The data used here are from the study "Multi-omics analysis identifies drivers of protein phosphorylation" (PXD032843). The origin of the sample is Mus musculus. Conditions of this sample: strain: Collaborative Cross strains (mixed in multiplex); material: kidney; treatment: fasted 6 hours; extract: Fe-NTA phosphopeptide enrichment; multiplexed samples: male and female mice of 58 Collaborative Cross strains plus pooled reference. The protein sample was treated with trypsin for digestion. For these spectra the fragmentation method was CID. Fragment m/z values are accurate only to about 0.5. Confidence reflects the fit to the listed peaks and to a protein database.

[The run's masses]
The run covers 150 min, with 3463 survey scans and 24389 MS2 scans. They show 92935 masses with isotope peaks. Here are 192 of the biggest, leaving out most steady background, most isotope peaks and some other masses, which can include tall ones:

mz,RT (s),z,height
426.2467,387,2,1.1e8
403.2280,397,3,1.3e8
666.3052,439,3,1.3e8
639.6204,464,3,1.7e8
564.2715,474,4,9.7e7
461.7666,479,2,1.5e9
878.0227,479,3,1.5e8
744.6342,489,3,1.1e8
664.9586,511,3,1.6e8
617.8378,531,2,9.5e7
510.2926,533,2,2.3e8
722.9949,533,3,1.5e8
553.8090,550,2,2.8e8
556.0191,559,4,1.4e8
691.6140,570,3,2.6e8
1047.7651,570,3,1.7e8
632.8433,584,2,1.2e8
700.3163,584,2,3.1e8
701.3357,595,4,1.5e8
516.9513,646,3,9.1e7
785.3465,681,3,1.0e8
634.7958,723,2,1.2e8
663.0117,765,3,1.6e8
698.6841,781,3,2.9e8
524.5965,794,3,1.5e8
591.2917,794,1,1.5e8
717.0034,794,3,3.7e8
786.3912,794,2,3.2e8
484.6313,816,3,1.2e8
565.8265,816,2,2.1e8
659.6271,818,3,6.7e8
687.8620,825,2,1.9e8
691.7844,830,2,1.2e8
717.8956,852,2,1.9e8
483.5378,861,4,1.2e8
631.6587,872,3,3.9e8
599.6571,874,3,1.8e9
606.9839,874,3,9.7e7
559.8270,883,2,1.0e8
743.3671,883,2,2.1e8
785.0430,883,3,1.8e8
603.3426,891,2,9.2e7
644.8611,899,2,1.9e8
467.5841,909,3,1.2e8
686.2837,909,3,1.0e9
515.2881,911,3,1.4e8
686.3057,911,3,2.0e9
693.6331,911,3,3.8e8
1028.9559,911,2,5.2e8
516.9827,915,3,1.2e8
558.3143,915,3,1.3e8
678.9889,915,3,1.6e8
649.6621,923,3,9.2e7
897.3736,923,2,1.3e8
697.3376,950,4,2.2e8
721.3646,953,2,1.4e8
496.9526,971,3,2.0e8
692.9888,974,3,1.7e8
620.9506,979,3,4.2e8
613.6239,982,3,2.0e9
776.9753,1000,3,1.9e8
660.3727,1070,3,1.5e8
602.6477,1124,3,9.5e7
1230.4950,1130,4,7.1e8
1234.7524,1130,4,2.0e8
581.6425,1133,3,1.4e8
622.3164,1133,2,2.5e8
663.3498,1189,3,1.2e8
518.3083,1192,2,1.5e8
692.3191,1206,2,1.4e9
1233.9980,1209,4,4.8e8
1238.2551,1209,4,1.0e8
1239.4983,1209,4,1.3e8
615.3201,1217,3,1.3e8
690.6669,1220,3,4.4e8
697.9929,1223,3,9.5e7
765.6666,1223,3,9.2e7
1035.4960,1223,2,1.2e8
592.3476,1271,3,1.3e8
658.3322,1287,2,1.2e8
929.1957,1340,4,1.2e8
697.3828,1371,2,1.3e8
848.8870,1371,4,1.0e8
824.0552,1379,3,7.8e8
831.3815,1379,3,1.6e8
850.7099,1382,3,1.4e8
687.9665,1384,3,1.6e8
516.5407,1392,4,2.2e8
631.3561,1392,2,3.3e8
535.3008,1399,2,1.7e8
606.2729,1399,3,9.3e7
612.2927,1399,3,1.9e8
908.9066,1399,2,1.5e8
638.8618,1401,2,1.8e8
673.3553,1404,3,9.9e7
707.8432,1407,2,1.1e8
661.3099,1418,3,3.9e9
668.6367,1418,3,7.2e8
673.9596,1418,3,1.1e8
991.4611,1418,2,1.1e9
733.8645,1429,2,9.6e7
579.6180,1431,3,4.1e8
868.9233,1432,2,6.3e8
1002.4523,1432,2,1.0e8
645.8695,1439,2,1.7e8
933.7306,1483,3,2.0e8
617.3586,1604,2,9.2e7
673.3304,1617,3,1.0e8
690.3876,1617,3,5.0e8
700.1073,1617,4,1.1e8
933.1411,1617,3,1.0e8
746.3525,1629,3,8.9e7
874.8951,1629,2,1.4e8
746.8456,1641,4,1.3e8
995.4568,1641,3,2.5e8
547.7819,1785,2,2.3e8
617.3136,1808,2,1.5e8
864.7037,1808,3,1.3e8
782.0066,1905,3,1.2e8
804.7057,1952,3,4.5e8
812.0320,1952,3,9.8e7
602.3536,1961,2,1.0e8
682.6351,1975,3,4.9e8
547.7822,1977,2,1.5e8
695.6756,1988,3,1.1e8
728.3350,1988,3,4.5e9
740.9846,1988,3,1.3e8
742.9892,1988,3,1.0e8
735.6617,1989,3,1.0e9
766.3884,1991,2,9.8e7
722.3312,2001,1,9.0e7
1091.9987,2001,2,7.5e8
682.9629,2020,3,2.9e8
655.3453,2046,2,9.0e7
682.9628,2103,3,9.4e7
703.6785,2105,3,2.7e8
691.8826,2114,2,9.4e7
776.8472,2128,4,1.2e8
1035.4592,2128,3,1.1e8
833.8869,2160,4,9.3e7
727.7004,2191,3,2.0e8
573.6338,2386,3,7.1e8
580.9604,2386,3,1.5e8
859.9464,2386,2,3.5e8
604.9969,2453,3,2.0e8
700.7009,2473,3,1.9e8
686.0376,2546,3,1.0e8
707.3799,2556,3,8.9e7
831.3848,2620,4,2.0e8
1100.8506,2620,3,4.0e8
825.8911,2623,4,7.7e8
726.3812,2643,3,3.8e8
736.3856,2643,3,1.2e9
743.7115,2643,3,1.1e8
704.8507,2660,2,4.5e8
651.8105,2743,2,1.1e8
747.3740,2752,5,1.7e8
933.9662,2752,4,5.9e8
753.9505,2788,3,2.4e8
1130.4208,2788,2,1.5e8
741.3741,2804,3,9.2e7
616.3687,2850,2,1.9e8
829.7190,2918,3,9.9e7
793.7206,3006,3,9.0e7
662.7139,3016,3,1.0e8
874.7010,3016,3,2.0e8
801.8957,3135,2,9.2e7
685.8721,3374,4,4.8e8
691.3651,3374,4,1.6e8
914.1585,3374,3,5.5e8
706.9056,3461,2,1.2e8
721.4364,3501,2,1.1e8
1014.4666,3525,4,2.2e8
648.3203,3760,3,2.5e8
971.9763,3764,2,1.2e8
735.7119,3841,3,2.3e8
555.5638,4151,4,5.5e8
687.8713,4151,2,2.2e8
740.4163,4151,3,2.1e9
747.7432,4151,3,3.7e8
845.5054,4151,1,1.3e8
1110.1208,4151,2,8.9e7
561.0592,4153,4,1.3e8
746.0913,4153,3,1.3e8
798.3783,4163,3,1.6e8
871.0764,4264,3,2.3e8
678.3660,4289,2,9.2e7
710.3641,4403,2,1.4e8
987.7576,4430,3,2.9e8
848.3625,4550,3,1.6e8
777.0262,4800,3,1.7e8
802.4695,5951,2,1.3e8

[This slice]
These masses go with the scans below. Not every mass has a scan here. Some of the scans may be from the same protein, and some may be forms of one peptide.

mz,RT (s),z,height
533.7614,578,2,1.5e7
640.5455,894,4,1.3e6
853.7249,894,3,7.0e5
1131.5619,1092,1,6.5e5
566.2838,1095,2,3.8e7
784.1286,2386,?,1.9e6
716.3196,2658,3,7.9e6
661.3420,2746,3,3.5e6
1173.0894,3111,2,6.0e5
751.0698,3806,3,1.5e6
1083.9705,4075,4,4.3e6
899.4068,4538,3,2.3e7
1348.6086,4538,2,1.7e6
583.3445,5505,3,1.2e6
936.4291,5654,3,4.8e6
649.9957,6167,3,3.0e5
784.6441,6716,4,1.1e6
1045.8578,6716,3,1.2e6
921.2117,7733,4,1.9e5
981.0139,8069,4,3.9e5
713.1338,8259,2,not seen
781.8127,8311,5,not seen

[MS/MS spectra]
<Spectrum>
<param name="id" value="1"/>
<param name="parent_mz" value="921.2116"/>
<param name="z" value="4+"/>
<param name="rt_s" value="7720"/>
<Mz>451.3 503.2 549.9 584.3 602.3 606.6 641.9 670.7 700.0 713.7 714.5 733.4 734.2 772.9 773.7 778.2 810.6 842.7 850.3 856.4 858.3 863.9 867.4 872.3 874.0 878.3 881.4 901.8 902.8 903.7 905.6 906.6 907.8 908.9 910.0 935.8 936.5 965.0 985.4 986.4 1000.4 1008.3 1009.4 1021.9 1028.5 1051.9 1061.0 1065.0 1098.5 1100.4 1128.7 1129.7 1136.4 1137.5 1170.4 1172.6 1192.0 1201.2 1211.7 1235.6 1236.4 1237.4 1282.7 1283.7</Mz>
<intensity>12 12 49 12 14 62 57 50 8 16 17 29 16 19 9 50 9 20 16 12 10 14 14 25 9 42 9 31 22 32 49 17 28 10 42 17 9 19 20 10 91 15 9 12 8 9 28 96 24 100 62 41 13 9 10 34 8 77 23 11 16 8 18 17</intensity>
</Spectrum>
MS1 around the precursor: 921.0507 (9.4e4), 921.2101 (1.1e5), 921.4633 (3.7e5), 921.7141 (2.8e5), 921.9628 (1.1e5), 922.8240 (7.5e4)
Proposed peptide: (+304.21)-PSS(+79.97)SELLLAGSGAEEDPLPLVVQDQYVQEAR
Probability: 0.35
Close rivals: (+304.21)-PS(+79.97)SSELLLAGSGAEEDPLPLVVQDQYVQEAR (0.35); (+304.21)-PSSS(+79.97)ELLLAGSGAEEDPLPLVVQDQYVQEAR (0.30)
The doubt is over which residue is modified.
Protein: Rho guanine nucleotide exchange factor 17 (Arhgef17, Q80U35)
Marked peaks (top candidate): [(503.2, "y(4)"), (584.3, "y(5)-H2O"), (602.3, "y(5)"), (772.9, "y(13)++"), (872.3, "b(5)"), (878.3, "y(15)++"), (935.8, "y(16)++"), (985.4, "b(6)"), (986.4, "b(6) M+1"), (1000.4, "y(17)++ or b(7)-H3PO4"), (1008.3, "y(8)"), (1009.4, "y(8) M+1"), (1065.0, "y(18)++"), (1098.5, "b(7)"), (1100.4, "y(19)++"), (1128.7, "y(20)++"), (1136.4, "y(9)"), (1137.5, "y(9) M+1"), (1211.7, "b(8)"), (1235.6, "y(10)"), (1236.4, "y(23)++"), (1282.7, "b(9)"), (1283.7, "b(9) M+1")]

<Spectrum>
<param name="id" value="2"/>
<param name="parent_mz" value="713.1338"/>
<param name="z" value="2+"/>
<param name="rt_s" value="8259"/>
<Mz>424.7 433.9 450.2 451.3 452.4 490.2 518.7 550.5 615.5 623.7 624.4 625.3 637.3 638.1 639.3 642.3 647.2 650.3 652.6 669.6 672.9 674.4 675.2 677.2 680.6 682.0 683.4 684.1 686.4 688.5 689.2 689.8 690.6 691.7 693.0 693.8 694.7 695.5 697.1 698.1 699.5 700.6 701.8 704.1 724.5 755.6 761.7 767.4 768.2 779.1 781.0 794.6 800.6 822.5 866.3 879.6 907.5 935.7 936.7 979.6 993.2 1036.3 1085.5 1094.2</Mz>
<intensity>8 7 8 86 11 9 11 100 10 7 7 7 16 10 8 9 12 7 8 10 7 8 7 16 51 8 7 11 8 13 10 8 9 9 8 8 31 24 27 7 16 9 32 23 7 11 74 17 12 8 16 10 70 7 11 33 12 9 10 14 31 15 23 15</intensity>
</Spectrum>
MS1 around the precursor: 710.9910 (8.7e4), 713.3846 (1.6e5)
Proposed peptide: no reliable match

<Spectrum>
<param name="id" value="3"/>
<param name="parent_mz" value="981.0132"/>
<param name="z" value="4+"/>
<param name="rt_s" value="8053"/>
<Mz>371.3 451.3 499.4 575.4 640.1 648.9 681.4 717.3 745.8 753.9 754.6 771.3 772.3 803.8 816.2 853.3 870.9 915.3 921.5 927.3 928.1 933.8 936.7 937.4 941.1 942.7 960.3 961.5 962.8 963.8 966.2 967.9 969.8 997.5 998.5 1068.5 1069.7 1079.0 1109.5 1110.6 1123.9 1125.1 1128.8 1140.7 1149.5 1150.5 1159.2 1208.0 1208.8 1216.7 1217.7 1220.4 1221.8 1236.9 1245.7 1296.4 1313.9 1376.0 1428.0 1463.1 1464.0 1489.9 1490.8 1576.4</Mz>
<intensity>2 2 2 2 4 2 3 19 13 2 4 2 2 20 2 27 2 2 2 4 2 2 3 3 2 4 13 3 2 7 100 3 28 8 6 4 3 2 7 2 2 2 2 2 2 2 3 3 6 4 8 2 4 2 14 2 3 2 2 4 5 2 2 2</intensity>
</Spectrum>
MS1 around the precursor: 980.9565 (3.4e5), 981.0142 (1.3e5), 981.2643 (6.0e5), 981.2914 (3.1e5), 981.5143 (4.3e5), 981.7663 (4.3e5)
Proposed peptide: (+304.21)-HASVPATFT(+79.97)PIVVPEPAM(+15.99)SVGPPVAAPEPVGFPVR
Probability: 0.55
Close rivals: (+304.21)-HAS(+79.97)VPATFTPIVVPEPAM(+15.99)SVGPPVAAPEPVGFPVR (0.20); (+304.21)-HASVPAT(+79.97)FTPIVVPEPAM(+15.99)SVGPPVAAPEPVGFPVR (0.15)
The doubt is over which residue is modified.
Protein: Rho guanine nucleotide exchange factor 17 (Arhgef17, Q80U35)
Marked peaks (top candidate): [(499.4, "y(9)++"), (681.4, "b(4)-H2O"), (717.3, "y(14)++"), (745.8, "y(15)++"), (753.9, "b(11)++"), (771.3, "y(7)"), (803.8, "b(12)++ or b(13)-H3PO4++"), (853.3, "b(13)++"), (966.2, "b(15)++"), (997.5, "y(9)"), (998.5, "y(9) M+1"), (1068.5, "y(10)"), (1069.7, "y(10) M+1"), (1216.7, "b(20)++"), (1489.9, "y(15)"), (1490.8, "y(15) M+1")]

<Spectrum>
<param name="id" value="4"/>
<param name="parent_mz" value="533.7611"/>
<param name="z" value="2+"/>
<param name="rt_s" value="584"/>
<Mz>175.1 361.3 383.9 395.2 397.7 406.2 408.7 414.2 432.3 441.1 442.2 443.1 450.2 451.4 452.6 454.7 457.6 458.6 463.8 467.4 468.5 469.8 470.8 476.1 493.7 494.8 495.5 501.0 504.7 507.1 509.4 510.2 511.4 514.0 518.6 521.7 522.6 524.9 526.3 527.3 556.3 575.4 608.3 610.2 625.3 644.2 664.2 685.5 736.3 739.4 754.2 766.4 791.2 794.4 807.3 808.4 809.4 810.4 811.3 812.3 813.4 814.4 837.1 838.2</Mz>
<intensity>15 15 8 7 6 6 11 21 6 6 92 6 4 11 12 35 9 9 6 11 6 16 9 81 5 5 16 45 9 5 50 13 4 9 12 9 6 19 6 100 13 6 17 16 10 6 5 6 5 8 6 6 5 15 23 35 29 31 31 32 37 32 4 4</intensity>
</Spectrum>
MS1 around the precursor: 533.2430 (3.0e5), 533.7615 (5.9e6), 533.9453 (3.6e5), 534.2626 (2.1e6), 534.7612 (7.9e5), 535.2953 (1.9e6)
Proposed peptide: unidentified

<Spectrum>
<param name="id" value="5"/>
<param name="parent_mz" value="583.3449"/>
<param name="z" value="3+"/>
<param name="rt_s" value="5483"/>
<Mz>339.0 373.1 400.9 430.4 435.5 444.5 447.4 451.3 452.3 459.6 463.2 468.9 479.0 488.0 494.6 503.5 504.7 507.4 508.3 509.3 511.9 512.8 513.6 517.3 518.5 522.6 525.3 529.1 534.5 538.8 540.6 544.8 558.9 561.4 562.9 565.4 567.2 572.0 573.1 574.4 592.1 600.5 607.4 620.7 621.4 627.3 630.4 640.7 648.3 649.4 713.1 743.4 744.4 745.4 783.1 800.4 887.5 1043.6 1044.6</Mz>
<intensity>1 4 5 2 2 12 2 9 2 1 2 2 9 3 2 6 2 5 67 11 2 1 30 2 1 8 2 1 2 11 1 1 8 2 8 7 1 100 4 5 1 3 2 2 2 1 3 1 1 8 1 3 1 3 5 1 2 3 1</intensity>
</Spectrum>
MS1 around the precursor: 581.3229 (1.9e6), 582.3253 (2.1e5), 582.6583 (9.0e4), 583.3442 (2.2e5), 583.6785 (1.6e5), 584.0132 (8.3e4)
Proposed peptide: (+304.21)-LVLLGSSS(+79.97)VGK(+304.21)
Probability: 0.60
Close rivals: (+304.21)-LVLLGSS(+79.97)SVGK(+304.21) (0.30); (+304.21)-LVLLGS(+79.97)SSVGK(+304.21) (0.05)
The doubt is over which residue is modified.
Protein: Ras-related protein Rab-17 (Rab17, P35292)
Marked peaks (top candidate): [(400.9, "b(5)++"), (444.5, "b(6)++"), (451.3, "y(1)"), (452.3, "y(1) M+1"), (479.0, "b(7)-H2O++"), (488.0, "b(7)++"), (503.5, "y(7)++"), (508.3, "y(2)"), (509.3, "y(2) M+1"), (522.6, "b(8)-H3PO4++"), (600.5, "b(10)-H3PO4++"), (607.4, "y(3)"), (630.4, "b(3)"), (649.4, "b(10)++"), (743.4, "b(4)"), (744.4, "b(4) M+1"), (1043.6, "b(8)-H3PO4"), (1044.6, "b(8)-H3PO4 M+1")]

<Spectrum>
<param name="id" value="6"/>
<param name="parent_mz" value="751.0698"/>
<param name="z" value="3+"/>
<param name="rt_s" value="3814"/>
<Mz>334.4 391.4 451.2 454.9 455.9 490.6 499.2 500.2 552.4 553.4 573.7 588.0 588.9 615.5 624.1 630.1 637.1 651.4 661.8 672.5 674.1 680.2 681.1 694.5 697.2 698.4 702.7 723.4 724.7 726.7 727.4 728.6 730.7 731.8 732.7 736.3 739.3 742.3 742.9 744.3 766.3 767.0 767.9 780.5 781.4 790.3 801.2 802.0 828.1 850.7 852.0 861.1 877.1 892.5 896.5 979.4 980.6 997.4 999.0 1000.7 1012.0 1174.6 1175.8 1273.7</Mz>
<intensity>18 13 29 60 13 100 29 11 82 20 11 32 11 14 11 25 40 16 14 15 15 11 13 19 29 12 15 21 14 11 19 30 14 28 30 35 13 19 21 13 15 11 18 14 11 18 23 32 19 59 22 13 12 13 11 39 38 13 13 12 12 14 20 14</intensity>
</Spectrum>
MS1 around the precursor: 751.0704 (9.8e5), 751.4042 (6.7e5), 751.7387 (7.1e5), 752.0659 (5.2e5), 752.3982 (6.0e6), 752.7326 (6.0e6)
Proposed peptide: (+304.21)-GHPALQAPS(+79.97)LEDVTK(+304.21)
Probability: 0.99
Close rivals: -
Protein: Rho guanine nucleotide exchange factor 17 (Arhgef17, Q80U35)
Marked peaks: [(334.4, "b(4)++ or a(1)"), (451.2, "y(1)"), (454.9, "b(6)++"), (490.6, "b(7)++"), (499.2, "b(2)"), (500.2, "b(2) M+1"), (552.4, "y(2)"), (553.4, "y(2) M+1"), (588.0, "y(8)-H3PO4++ or y(7)++"), (630.1, "b(10)-H3PO4++"), (637.1, "y(8)++"), (651.4, "y(3)"), (672.5, "y(9)++"), (694.5, "b(11)-H3PO4++"), (736.3, "y(10)++"), (766.3, "y(4)"), (780.5, "b(5)"), (828.1, "y(13)-H3PO4++ or y(12)++"), (850.7, "b(13)++"), (852.0, "b(14)-H3PO4++"), (877.1, "y(13)++"), (979.4, "b(7)"), (1174.6, "y(8)-H3PO4")]

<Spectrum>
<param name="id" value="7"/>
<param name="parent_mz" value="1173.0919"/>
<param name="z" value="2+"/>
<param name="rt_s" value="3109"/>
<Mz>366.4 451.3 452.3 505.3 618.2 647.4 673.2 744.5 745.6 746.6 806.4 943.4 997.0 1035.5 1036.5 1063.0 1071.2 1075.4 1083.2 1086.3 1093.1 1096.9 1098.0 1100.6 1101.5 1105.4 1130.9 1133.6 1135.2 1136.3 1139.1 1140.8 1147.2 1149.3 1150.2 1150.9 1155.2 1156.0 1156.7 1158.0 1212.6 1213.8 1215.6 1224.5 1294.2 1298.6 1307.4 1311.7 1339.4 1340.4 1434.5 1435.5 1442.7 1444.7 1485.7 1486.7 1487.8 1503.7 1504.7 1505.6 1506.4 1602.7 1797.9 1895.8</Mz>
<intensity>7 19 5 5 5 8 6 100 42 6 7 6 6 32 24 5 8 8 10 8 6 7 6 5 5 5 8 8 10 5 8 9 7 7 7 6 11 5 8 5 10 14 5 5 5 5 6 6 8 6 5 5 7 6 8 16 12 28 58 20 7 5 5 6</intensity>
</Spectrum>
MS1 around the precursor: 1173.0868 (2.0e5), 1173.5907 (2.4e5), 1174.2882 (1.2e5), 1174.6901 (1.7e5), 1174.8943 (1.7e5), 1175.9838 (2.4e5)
Proposed peptide: (+304.21)-AELGMNDSPSQS(+79.97)PPVK(+304.21)
Probability: 0.90
Close rivals: (+304.21)-AELGMNDS(+79.97)PSQSPPVK(+304.21) (0.05)
The doubt is over which residue is modified.
Protein: Acetyl-coenzyme A synthetase, cytoplasmic (Acss2, Q9QXG4)
Marked peaks (top candidate): [(451.3, "y(1)"), (452.3, "y(1) M+1"), (505.3, "b(2)"), (618.2, "b(3)"), (744.5, "y(4)"), (745.6, "y(4) M+1"), (806.4, "b(5)"), (1035.5, "b(7)"), (1036.5, "b(7) M+1"), (1105.4, "b(8)-NH3"), (1212.6, "y(9)-H3PO4"), (1434.5, "b(11)"), (1435.5, "b(11) M+1"), (1503.7, "b(12)-H3PO4")]

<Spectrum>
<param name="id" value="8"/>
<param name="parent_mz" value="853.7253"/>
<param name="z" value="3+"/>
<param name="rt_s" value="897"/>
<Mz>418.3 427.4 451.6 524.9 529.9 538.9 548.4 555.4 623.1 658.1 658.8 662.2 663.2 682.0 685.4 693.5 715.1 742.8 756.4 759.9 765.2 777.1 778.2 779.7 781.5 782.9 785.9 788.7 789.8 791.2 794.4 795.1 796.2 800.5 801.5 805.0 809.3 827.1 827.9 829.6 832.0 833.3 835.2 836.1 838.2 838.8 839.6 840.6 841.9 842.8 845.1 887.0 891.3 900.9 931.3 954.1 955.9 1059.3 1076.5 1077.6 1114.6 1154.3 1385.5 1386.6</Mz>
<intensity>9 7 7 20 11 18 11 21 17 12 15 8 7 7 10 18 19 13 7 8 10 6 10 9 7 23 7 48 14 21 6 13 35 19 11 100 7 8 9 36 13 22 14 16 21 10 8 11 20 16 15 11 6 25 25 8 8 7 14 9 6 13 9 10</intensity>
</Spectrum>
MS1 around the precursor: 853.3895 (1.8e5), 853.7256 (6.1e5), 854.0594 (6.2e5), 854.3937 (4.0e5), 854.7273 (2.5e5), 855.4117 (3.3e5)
Proposed peptide: (+304.21)-IHPEASHPAAIQQDS(+79.97)C(+57.02)EER
Probability: 0.99
Close rivals: -
Protein: Protein Niban 1 (Niban1, Q3UW53)
Marked peaks: [(418.3, "b(1)"), (538.9, "b(7)++"), (555.4, "b(2)"), (623.1, "b(9)++ or y(9)++"), (662.2, "y(5)-H3PO4"), (682.0, "y(18)-H3PO4+++"), (693.5, "y(12)-H3PO4++ or y(11)++"), (715.1, "b(11)++"), (742.8, "y(12)++"), (777.1, "y(6)-H3PO4"), (781.5, "b(4)"), (900.9, "b(14)++"), (1076.5, "b(7)"), (1077.6, "b(7) M+1"), (1386.6, "y(11)")]

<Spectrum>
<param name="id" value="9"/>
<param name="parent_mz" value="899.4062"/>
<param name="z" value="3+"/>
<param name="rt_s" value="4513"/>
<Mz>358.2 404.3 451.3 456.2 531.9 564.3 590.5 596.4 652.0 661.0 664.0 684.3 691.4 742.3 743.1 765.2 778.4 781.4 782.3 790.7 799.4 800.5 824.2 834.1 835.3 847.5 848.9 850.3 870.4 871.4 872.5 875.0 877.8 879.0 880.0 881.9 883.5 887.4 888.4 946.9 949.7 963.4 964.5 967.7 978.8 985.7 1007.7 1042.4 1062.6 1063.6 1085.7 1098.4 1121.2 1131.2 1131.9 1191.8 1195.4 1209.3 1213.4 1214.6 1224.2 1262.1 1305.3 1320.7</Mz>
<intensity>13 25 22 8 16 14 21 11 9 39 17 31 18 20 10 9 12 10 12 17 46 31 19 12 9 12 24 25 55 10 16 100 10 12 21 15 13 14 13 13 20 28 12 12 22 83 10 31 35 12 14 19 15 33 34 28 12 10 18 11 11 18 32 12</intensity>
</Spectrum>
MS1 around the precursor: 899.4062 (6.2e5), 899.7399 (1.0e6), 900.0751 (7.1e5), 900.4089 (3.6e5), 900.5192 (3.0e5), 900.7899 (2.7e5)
Proposed peptide: (+304.21)-VWTSGQVEEYDLDADDINS(+79.97)R
Probability: 0.99
Close rivals: -
Protein: Aquaporin-1 (Aqp1, Q02013)
Marked peaks: [(358.2, "y(3)-H3PO4"), (404.3, "b(1)"), (456.2, "y(3)"), (590.5, "b(2)"), (661.0, "b(9)++"), (684.3, "y(5)"), (691.4, "b(3)"), (742.3, "b(10)++"), (778.4, "b(4)"), (781.4, "y(6)-H2O"), (782.3, "y(6)-NH3"), (799.4, "y(6)"), (800.5, "y(6) M+1"), (847.5, "b(12)-H2O++"), (870.4, "y(7)"), (871.4, "y(7) M+1"), (887.4, "y(8)-H3PO4"), (949.7, "b(14)++"), (963.4, "b(6)"), (964.5, "b(6) M+1"), (985.7, "y(8)"), (1062.6, "b(7)"), (1063.6, "b(7) M+1"), (1098.4, "y(9)"), (1121.2, "b(17)++"), (1191.8, "b(8)"), (1213.4, "y(10)"), (1320.7, "b(9)")]

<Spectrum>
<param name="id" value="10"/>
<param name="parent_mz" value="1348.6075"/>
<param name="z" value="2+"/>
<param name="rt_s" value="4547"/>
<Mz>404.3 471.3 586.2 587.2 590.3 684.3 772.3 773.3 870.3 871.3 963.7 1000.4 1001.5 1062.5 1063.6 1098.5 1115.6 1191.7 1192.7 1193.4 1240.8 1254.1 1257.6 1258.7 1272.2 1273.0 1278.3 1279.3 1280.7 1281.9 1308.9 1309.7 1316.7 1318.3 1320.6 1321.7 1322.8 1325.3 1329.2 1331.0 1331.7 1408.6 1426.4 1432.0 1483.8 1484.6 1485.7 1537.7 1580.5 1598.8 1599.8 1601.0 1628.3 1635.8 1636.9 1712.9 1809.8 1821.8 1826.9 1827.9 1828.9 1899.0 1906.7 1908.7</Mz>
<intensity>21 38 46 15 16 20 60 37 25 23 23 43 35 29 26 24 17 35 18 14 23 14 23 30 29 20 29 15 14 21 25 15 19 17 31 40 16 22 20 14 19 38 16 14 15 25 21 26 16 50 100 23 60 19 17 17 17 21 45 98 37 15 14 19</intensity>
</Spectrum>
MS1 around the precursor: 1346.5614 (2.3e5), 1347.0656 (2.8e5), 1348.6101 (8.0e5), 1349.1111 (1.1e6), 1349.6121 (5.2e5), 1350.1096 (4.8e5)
Same neutral mass as scan 9, in a different charge state. Shared peaks include scan 9's b(2), b(6), b(7), b(8), b(9), y(5), y(7) and y(9).
Proposed peptide: (+304.21)-VWTSGQVEEYDLDADDINS(+79.97)R
Probability: 0.99
Close rivals: -
Protein: Aquaporin-1 (Aqp1, Q02013)
Marked peaks: [(404.3, "b(1)"), (471.3, "y(4)-H3PO4"), (586.2, "y(5)-H3PO4"), (587.2, "y(5)-H3PO4 M+1"), (590.3, "b(2)"), (684.3, "y(5)"), (772.3, "y(7)-H3PO4"), (773.3, "y(7)-H3PO4 M+1"), (870.3, "y(7)"), (963.7, "b(6)"), (1000.4, "y(9)-H3PO4"), (1062.5, "b(7)"), (1098.5, "y(9)"), (1115.6, "y(10)-H3PO4"), (1191.7, "b(8)"), (1192.7, "b(8) M+1"), (1320.6, "b(9)"), (1483.8, "b(10)"), (1598.8, "b(11)"), (1635.8, "y(14)-H3PO4"), (1636.9, "y(14)-H3PO4 M+1"), (1809.8, "b(13)-NH3"), (1826.9, "b(13)")]

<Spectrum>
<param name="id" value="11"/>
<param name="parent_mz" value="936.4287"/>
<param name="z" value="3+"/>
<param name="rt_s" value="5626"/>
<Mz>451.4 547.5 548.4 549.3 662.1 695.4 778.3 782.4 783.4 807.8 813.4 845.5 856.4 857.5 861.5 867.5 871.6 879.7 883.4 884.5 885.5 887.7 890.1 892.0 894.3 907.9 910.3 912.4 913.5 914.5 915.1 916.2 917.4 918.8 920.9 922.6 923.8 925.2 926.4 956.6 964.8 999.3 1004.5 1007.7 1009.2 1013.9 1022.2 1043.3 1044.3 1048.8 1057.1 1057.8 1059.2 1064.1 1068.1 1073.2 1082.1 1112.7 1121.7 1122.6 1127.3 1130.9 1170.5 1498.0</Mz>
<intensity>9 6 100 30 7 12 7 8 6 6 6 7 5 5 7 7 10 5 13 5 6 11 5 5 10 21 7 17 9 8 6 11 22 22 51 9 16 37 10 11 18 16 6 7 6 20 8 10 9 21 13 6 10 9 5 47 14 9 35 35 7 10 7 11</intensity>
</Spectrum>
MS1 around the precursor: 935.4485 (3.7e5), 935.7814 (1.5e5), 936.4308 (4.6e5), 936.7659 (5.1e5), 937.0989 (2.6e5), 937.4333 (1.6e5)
Proposed peptide: no peptide assigned

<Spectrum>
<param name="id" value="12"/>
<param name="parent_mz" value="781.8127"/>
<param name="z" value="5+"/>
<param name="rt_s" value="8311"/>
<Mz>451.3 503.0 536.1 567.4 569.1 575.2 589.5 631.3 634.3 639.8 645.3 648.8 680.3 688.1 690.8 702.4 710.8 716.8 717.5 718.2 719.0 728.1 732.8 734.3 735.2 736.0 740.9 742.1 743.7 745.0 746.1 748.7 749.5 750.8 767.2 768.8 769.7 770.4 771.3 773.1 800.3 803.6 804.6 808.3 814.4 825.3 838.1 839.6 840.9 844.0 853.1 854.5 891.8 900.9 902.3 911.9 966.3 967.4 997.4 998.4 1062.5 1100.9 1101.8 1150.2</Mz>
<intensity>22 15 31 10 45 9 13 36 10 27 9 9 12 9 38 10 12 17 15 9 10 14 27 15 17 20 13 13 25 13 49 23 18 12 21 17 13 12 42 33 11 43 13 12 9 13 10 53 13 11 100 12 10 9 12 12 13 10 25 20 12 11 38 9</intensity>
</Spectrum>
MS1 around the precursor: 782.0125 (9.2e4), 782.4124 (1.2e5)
Proposed peptide: (+304.21)-HASVPATFT(+79.97)PIVVPEPAMSVGPPVAAPEPVGFPVR
Probability: 0.45
Close rivals: (+304.21)-HAS(+79.97)VPATFTPIVVPEPAMSVGPPVAAPEPVGFPVR (0.30); (+304.21)-HASVPAT(+79.97)FTPIVVPEPAMSVGPPVAAPEPVGFPVR (0.10)
The doubt is over which residue is modified.
Protein: Rho guanine nucleotide exchange factor 17 (Arhgef17, Q80U35)
Marked peaks (top candidate): [(575.2, "y(5)"), (648.8, "b(9)++ or b(10)-H3PO4++"), (771.3, "y(7)"), (803.6, "b(12)++"), (853.1, "b(13)++"), (997.4, "y(9)"), (998.4, "y(9) M+1")]

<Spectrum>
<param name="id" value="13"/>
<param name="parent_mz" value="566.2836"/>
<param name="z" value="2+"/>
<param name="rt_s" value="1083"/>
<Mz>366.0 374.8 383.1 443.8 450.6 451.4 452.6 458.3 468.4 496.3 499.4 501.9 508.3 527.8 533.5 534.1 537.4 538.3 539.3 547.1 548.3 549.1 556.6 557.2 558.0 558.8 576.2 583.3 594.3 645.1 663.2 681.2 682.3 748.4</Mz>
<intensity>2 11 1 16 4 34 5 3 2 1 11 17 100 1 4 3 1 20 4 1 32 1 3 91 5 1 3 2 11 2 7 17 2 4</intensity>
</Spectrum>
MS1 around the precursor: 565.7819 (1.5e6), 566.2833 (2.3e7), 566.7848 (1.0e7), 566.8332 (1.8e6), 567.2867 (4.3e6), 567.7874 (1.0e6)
Proposed peptide: (+42.01)-SSS(+79.97)PLSK(+304.21)
Probability: 0.95
Close rivals: -
Protein: Ubiquitin-like modifier-activating enzyme 1 (Uba1, Q02053)
Marked peaks: [(374.8, "y(4)++"), (383.1, "b(4)-H3PO4"), (451.4, "y(1)"), (458.3, "y(5)++"), (496.3, "b(5)-H3PO4"), (501.9, "y(6)++"), (538.3, "y(2)"), (539.3, "y(2) M+1"), (557.2, "parent-H2O++"), (576.2, "b(5)-H2O"), (583.3, "b(6)-H3PO4"), (594.3, "b(5)"), (663.2, "b(6)-H2O"), (681.2, "b(6)"), (682.3, "b(6) M+1"), (748.4, "y(4)")]

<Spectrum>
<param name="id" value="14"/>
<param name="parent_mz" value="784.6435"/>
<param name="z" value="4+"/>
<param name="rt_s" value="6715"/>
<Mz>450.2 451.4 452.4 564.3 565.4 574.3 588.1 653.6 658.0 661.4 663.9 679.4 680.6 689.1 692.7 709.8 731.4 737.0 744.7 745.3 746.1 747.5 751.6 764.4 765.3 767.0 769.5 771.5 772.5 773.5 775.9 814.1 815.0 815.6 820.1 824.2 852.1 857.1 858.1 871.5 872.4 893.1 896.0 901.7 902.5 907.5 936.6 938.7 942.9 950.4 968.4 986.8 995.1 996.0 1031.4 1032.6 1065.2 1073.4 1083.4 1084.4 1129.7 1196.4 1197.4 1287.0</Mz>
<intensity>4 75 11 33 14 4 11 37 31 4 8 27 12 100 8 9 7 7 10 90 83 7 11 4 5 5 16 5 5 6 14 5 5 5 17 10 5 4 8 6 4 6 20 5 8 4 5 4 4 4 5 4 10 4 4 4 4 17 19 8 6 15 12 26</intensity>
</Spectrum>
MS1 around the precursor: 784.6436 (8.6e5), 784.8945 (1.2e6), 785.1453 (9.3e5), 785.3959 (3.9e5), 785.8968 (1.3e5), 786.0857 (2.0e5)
Proposed peptide: (+304.21)-HNLFEDNMALPSESVSS(+79.97)LTDLK(+304.21)
Probability: 0.35
Close rivals: (+304.21)-HNLFEDNMALPSESVS(+79.97)SLTDLK(+304.21) (0.35); (+304.21)-HNLFEDNMALPSESVSSLT(+79.97)DLK(+304.21) (0.10); (+304.21)-HNLFEDNMALPSES(+79.97)VSSLTDLK(+304.21) (0.05)
The doubt is over which residue is modified.
Protein: Protein Niban 1 (Niban1, Q3UW53)
Marked peaks (top candidate): [(451.4, "y(1)"), (452.4, "y(1) M+1"), (564.3, "y(2)"), (565.4, "y(2) M+1"), (588.1, "b(7)++"), (653.6, "b(8)++"), (661.4, "y(3)-H2O"), (679.4, "y(3)"), (680.6, "y(3) M+1"), (689.1, "b(9)++"), (745.3, "b(10)++"), (824.2, "y(12)++"), (995.1, "b(15)++"), (1073.4, "b(17)-H3PO4++"), (1287.0, "b(20)++")]

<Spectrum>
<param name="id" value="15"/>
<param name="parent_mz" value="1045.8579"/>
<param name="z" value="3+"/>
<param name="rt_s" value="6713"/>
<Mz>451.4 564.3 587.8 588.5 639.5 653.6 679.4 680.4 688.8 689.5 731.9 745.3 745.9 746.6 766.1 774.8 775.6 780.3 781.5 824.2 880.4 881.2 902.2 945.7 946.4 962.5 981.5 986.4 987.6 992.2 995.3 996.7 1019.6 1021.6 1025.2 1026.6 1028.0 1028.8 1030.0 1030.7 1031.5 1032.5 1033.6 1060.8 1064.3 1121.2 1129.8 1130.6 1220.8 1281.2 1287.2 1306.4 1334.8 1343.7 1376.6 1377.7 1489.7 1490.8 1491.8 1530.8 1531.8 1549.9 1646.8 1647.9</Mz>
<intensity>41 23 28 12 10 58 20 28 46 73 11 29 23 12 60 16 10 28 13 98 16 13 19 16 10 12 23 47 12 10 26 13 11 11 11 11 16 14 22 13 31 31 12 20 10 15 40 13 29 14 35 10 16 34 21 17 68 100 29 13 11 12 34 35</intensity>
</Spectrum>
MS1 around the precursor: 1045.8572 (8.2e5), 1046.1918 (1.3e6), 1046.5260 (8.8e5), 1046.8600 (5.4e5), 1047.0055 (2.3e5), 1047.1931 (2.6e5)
Proposed peptide: (+304.21)-HNLFEDNMALPSESVSS(+79.97)LTDLK(+304.21)
Probability: 0.75
Close rivals: (+304.21)-HNLFEDNMALPSESVS(+79.97)SLTDLK(+304.21) (0.10); (+304.21)-HNLFEDNMALPSESVSSLT(+79.97)DLK(+304.21) (0.05)
The doubt is over which residue is modified.
Protein: Protein Niban 1 (Niban1, Q3UW53)
Marked peaks (top candidate): [(451.4, "y(1)"), (564.3, "y(2)"), (587.8, "b(7)++"), (653.6, "b(8)++"), (679.4, "y(3)"), (688.8, "b(9)++"), (731.9, "y(10)++"), (745.3, "b(10)++"), (780.3, "y(4)"), (781.5, "y(4) M+1"), (824.2, "y(12)++"), (880.4, "y(13)++"), (902.2, "b(13)++"), (945.7, "b(14)++ or b(5)"), (962.5, "y(6)-H3PO4"), (981.5, "y(15)++"), (995.3, "b(15)++"), (1060.8, "y(6) or b(6)"), (1129.8, "b(18)-H3PO4++"), (1376.6, "b(9)"), (1377.7, "b(9) M+1"), (1489.7, "b(10)"), (1549.9, "y(11)"), (1646.8, "y(12)"), (1647.9, "y(12) M+1")]

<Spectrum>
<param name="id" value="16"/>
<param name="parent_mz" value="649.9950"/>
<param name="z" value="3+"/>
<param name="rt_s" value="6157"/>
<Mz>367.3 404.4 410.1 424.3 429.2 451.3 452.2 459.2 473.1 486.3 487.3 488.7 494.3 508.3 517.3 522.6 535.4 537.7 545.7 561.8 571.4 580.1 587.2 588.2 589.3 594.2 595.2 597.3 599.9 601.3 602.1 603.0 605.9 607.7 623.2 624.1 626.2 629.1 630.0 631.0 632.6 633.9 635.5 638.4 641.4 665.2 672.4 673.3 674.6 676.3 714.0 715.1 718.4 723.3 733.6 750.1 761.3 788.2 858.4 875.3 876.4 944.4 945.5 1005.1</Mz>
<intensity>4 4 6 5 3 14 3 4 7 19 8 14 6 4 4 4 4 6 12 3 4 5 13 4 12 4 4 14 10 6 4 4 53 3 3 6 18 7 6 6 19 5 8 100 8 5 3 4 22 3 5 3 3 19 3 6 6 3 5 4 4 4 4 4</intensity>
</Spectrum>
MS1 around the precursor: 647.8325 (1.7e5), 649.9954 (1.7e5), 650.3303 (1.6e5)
Proposed peptide: (+304.21)-VIS(+79.97)FIENSSTPVDR
Probability: 0.99
Close rivals: -
Protein: TBC1 domain family member 23 (Tbc1d23, Q8K0F1)
Marked peaks: [(404.4, "b(1)"), (486.3, "y(4)"), (487.3, "y(4) M+1"), (517.3, "b(2)"), (545.7, "b(7)-H3PO4++"), (587.2, "y(5)"), (588.2, "y(5) M+1"), (589.3, "b(8)-H3PO4++"), (632.6, "b(9)-H3PO4++ or y(11)++"), (674.6, "y(6)"), (761.3, "y(7)"), (875.3, "y(8)"), (944.4, "b(5)")]

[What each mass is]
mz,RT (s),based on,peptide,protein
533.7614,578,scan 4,not assigned,-
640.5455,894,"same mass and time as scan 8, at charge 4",(+304.21)-IHPEASHPAAIQQDS(+79.97)C(+57.02)EER,Niban1
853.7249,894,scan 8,(+304.21)-IHPEASHPAAIQQDS(+79.97)C(+57.02)EER,Niban1
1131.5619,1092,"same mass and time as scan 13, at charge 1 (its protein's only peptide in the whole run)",(+42.01)-SSS(+79.97)PLSK(+304.21),Uba1 (rests on one peptide)
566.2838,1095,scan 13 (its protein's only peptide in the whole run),(+42.01)-SSS(+79.97)PLSK(+304.21),Uba1 (rests on one peptide)
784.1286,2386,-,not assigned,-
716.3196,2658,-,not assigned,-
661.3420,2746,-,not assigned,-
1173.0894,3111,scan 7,(+304.21)-AELGMNDSPSQS(+79.97)PPVK(+304.21) (site uncertain),Acss2
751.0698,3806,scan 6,(+304.21)-GHPALQAPS(+79.97)LEDVTK(+304.21),Arhgef17
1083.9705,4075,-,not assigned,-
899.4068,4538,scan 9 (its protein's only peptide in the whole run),(+304.21)-VWTSGQVEEYDLDADDINS(+79.97)R,Aqp1 (rests on one peptide)
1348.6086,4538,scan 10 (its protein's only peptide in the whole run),(+304.21)-VWTSGQVEEYDLDADDINS(+79.97)R,Aqp1 (rests on one peptide)
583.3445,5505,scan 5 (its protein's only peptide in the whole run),(+304.21)-LVLLGSSS(+79.97)VGK(+304.21) (site uncertain),Rab17 (rests on one peptide)
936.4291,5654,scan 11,not assigned,-
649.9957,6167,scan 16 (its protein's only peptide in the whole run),(+304.21)-VIS(+79.97)FIENSSTPVDR,Tbc1d23 (rests on one peptide)
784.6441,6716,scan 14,(+304.21)-HNLFEDNMALPSESVSS(+79.97)LTDLK(+304.21) (site uncertain),Niban1
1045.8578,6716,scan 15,(+304.21)-HNLFEDNMALPSESVSS(+79.97)LTDLK(+304.21) (site uncertain),Niban1
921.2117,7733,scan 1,(+304.21)-PSS(+79.97)SELLLAGSGAEEDPLPLVVQDQYVQEAR (site uncertain),Arhgef17
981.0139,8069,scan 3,(+304.21)-HASVPATFT(+79.97)PIVVPEPAM(+15.99)SVGPPVAAPEPVGFPVR (site uncertain),Arhgef17
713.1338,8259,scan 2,not assigned,-
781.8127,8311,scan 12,(+304.21)-HASVPATFT(+79.97)PIVVPEPAMSVGPPVAAPEPVGFPVR (site uncertain),Arhgef17

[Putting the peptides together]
- Scans 1, 3, 6 and 12: 3 peptides of Rho guanine nucleotide exchange factor 17 (Arhgef17, Q80U35). These scans cover residues 558-588 and 951-1000 of its 2057 residues.
- Scans 8, 14 and 15: 2 peptides of Protein Niban 1 (Niban1, Q3UW53). These scans cover residues 565-586 and 741-759 of its 926 residues.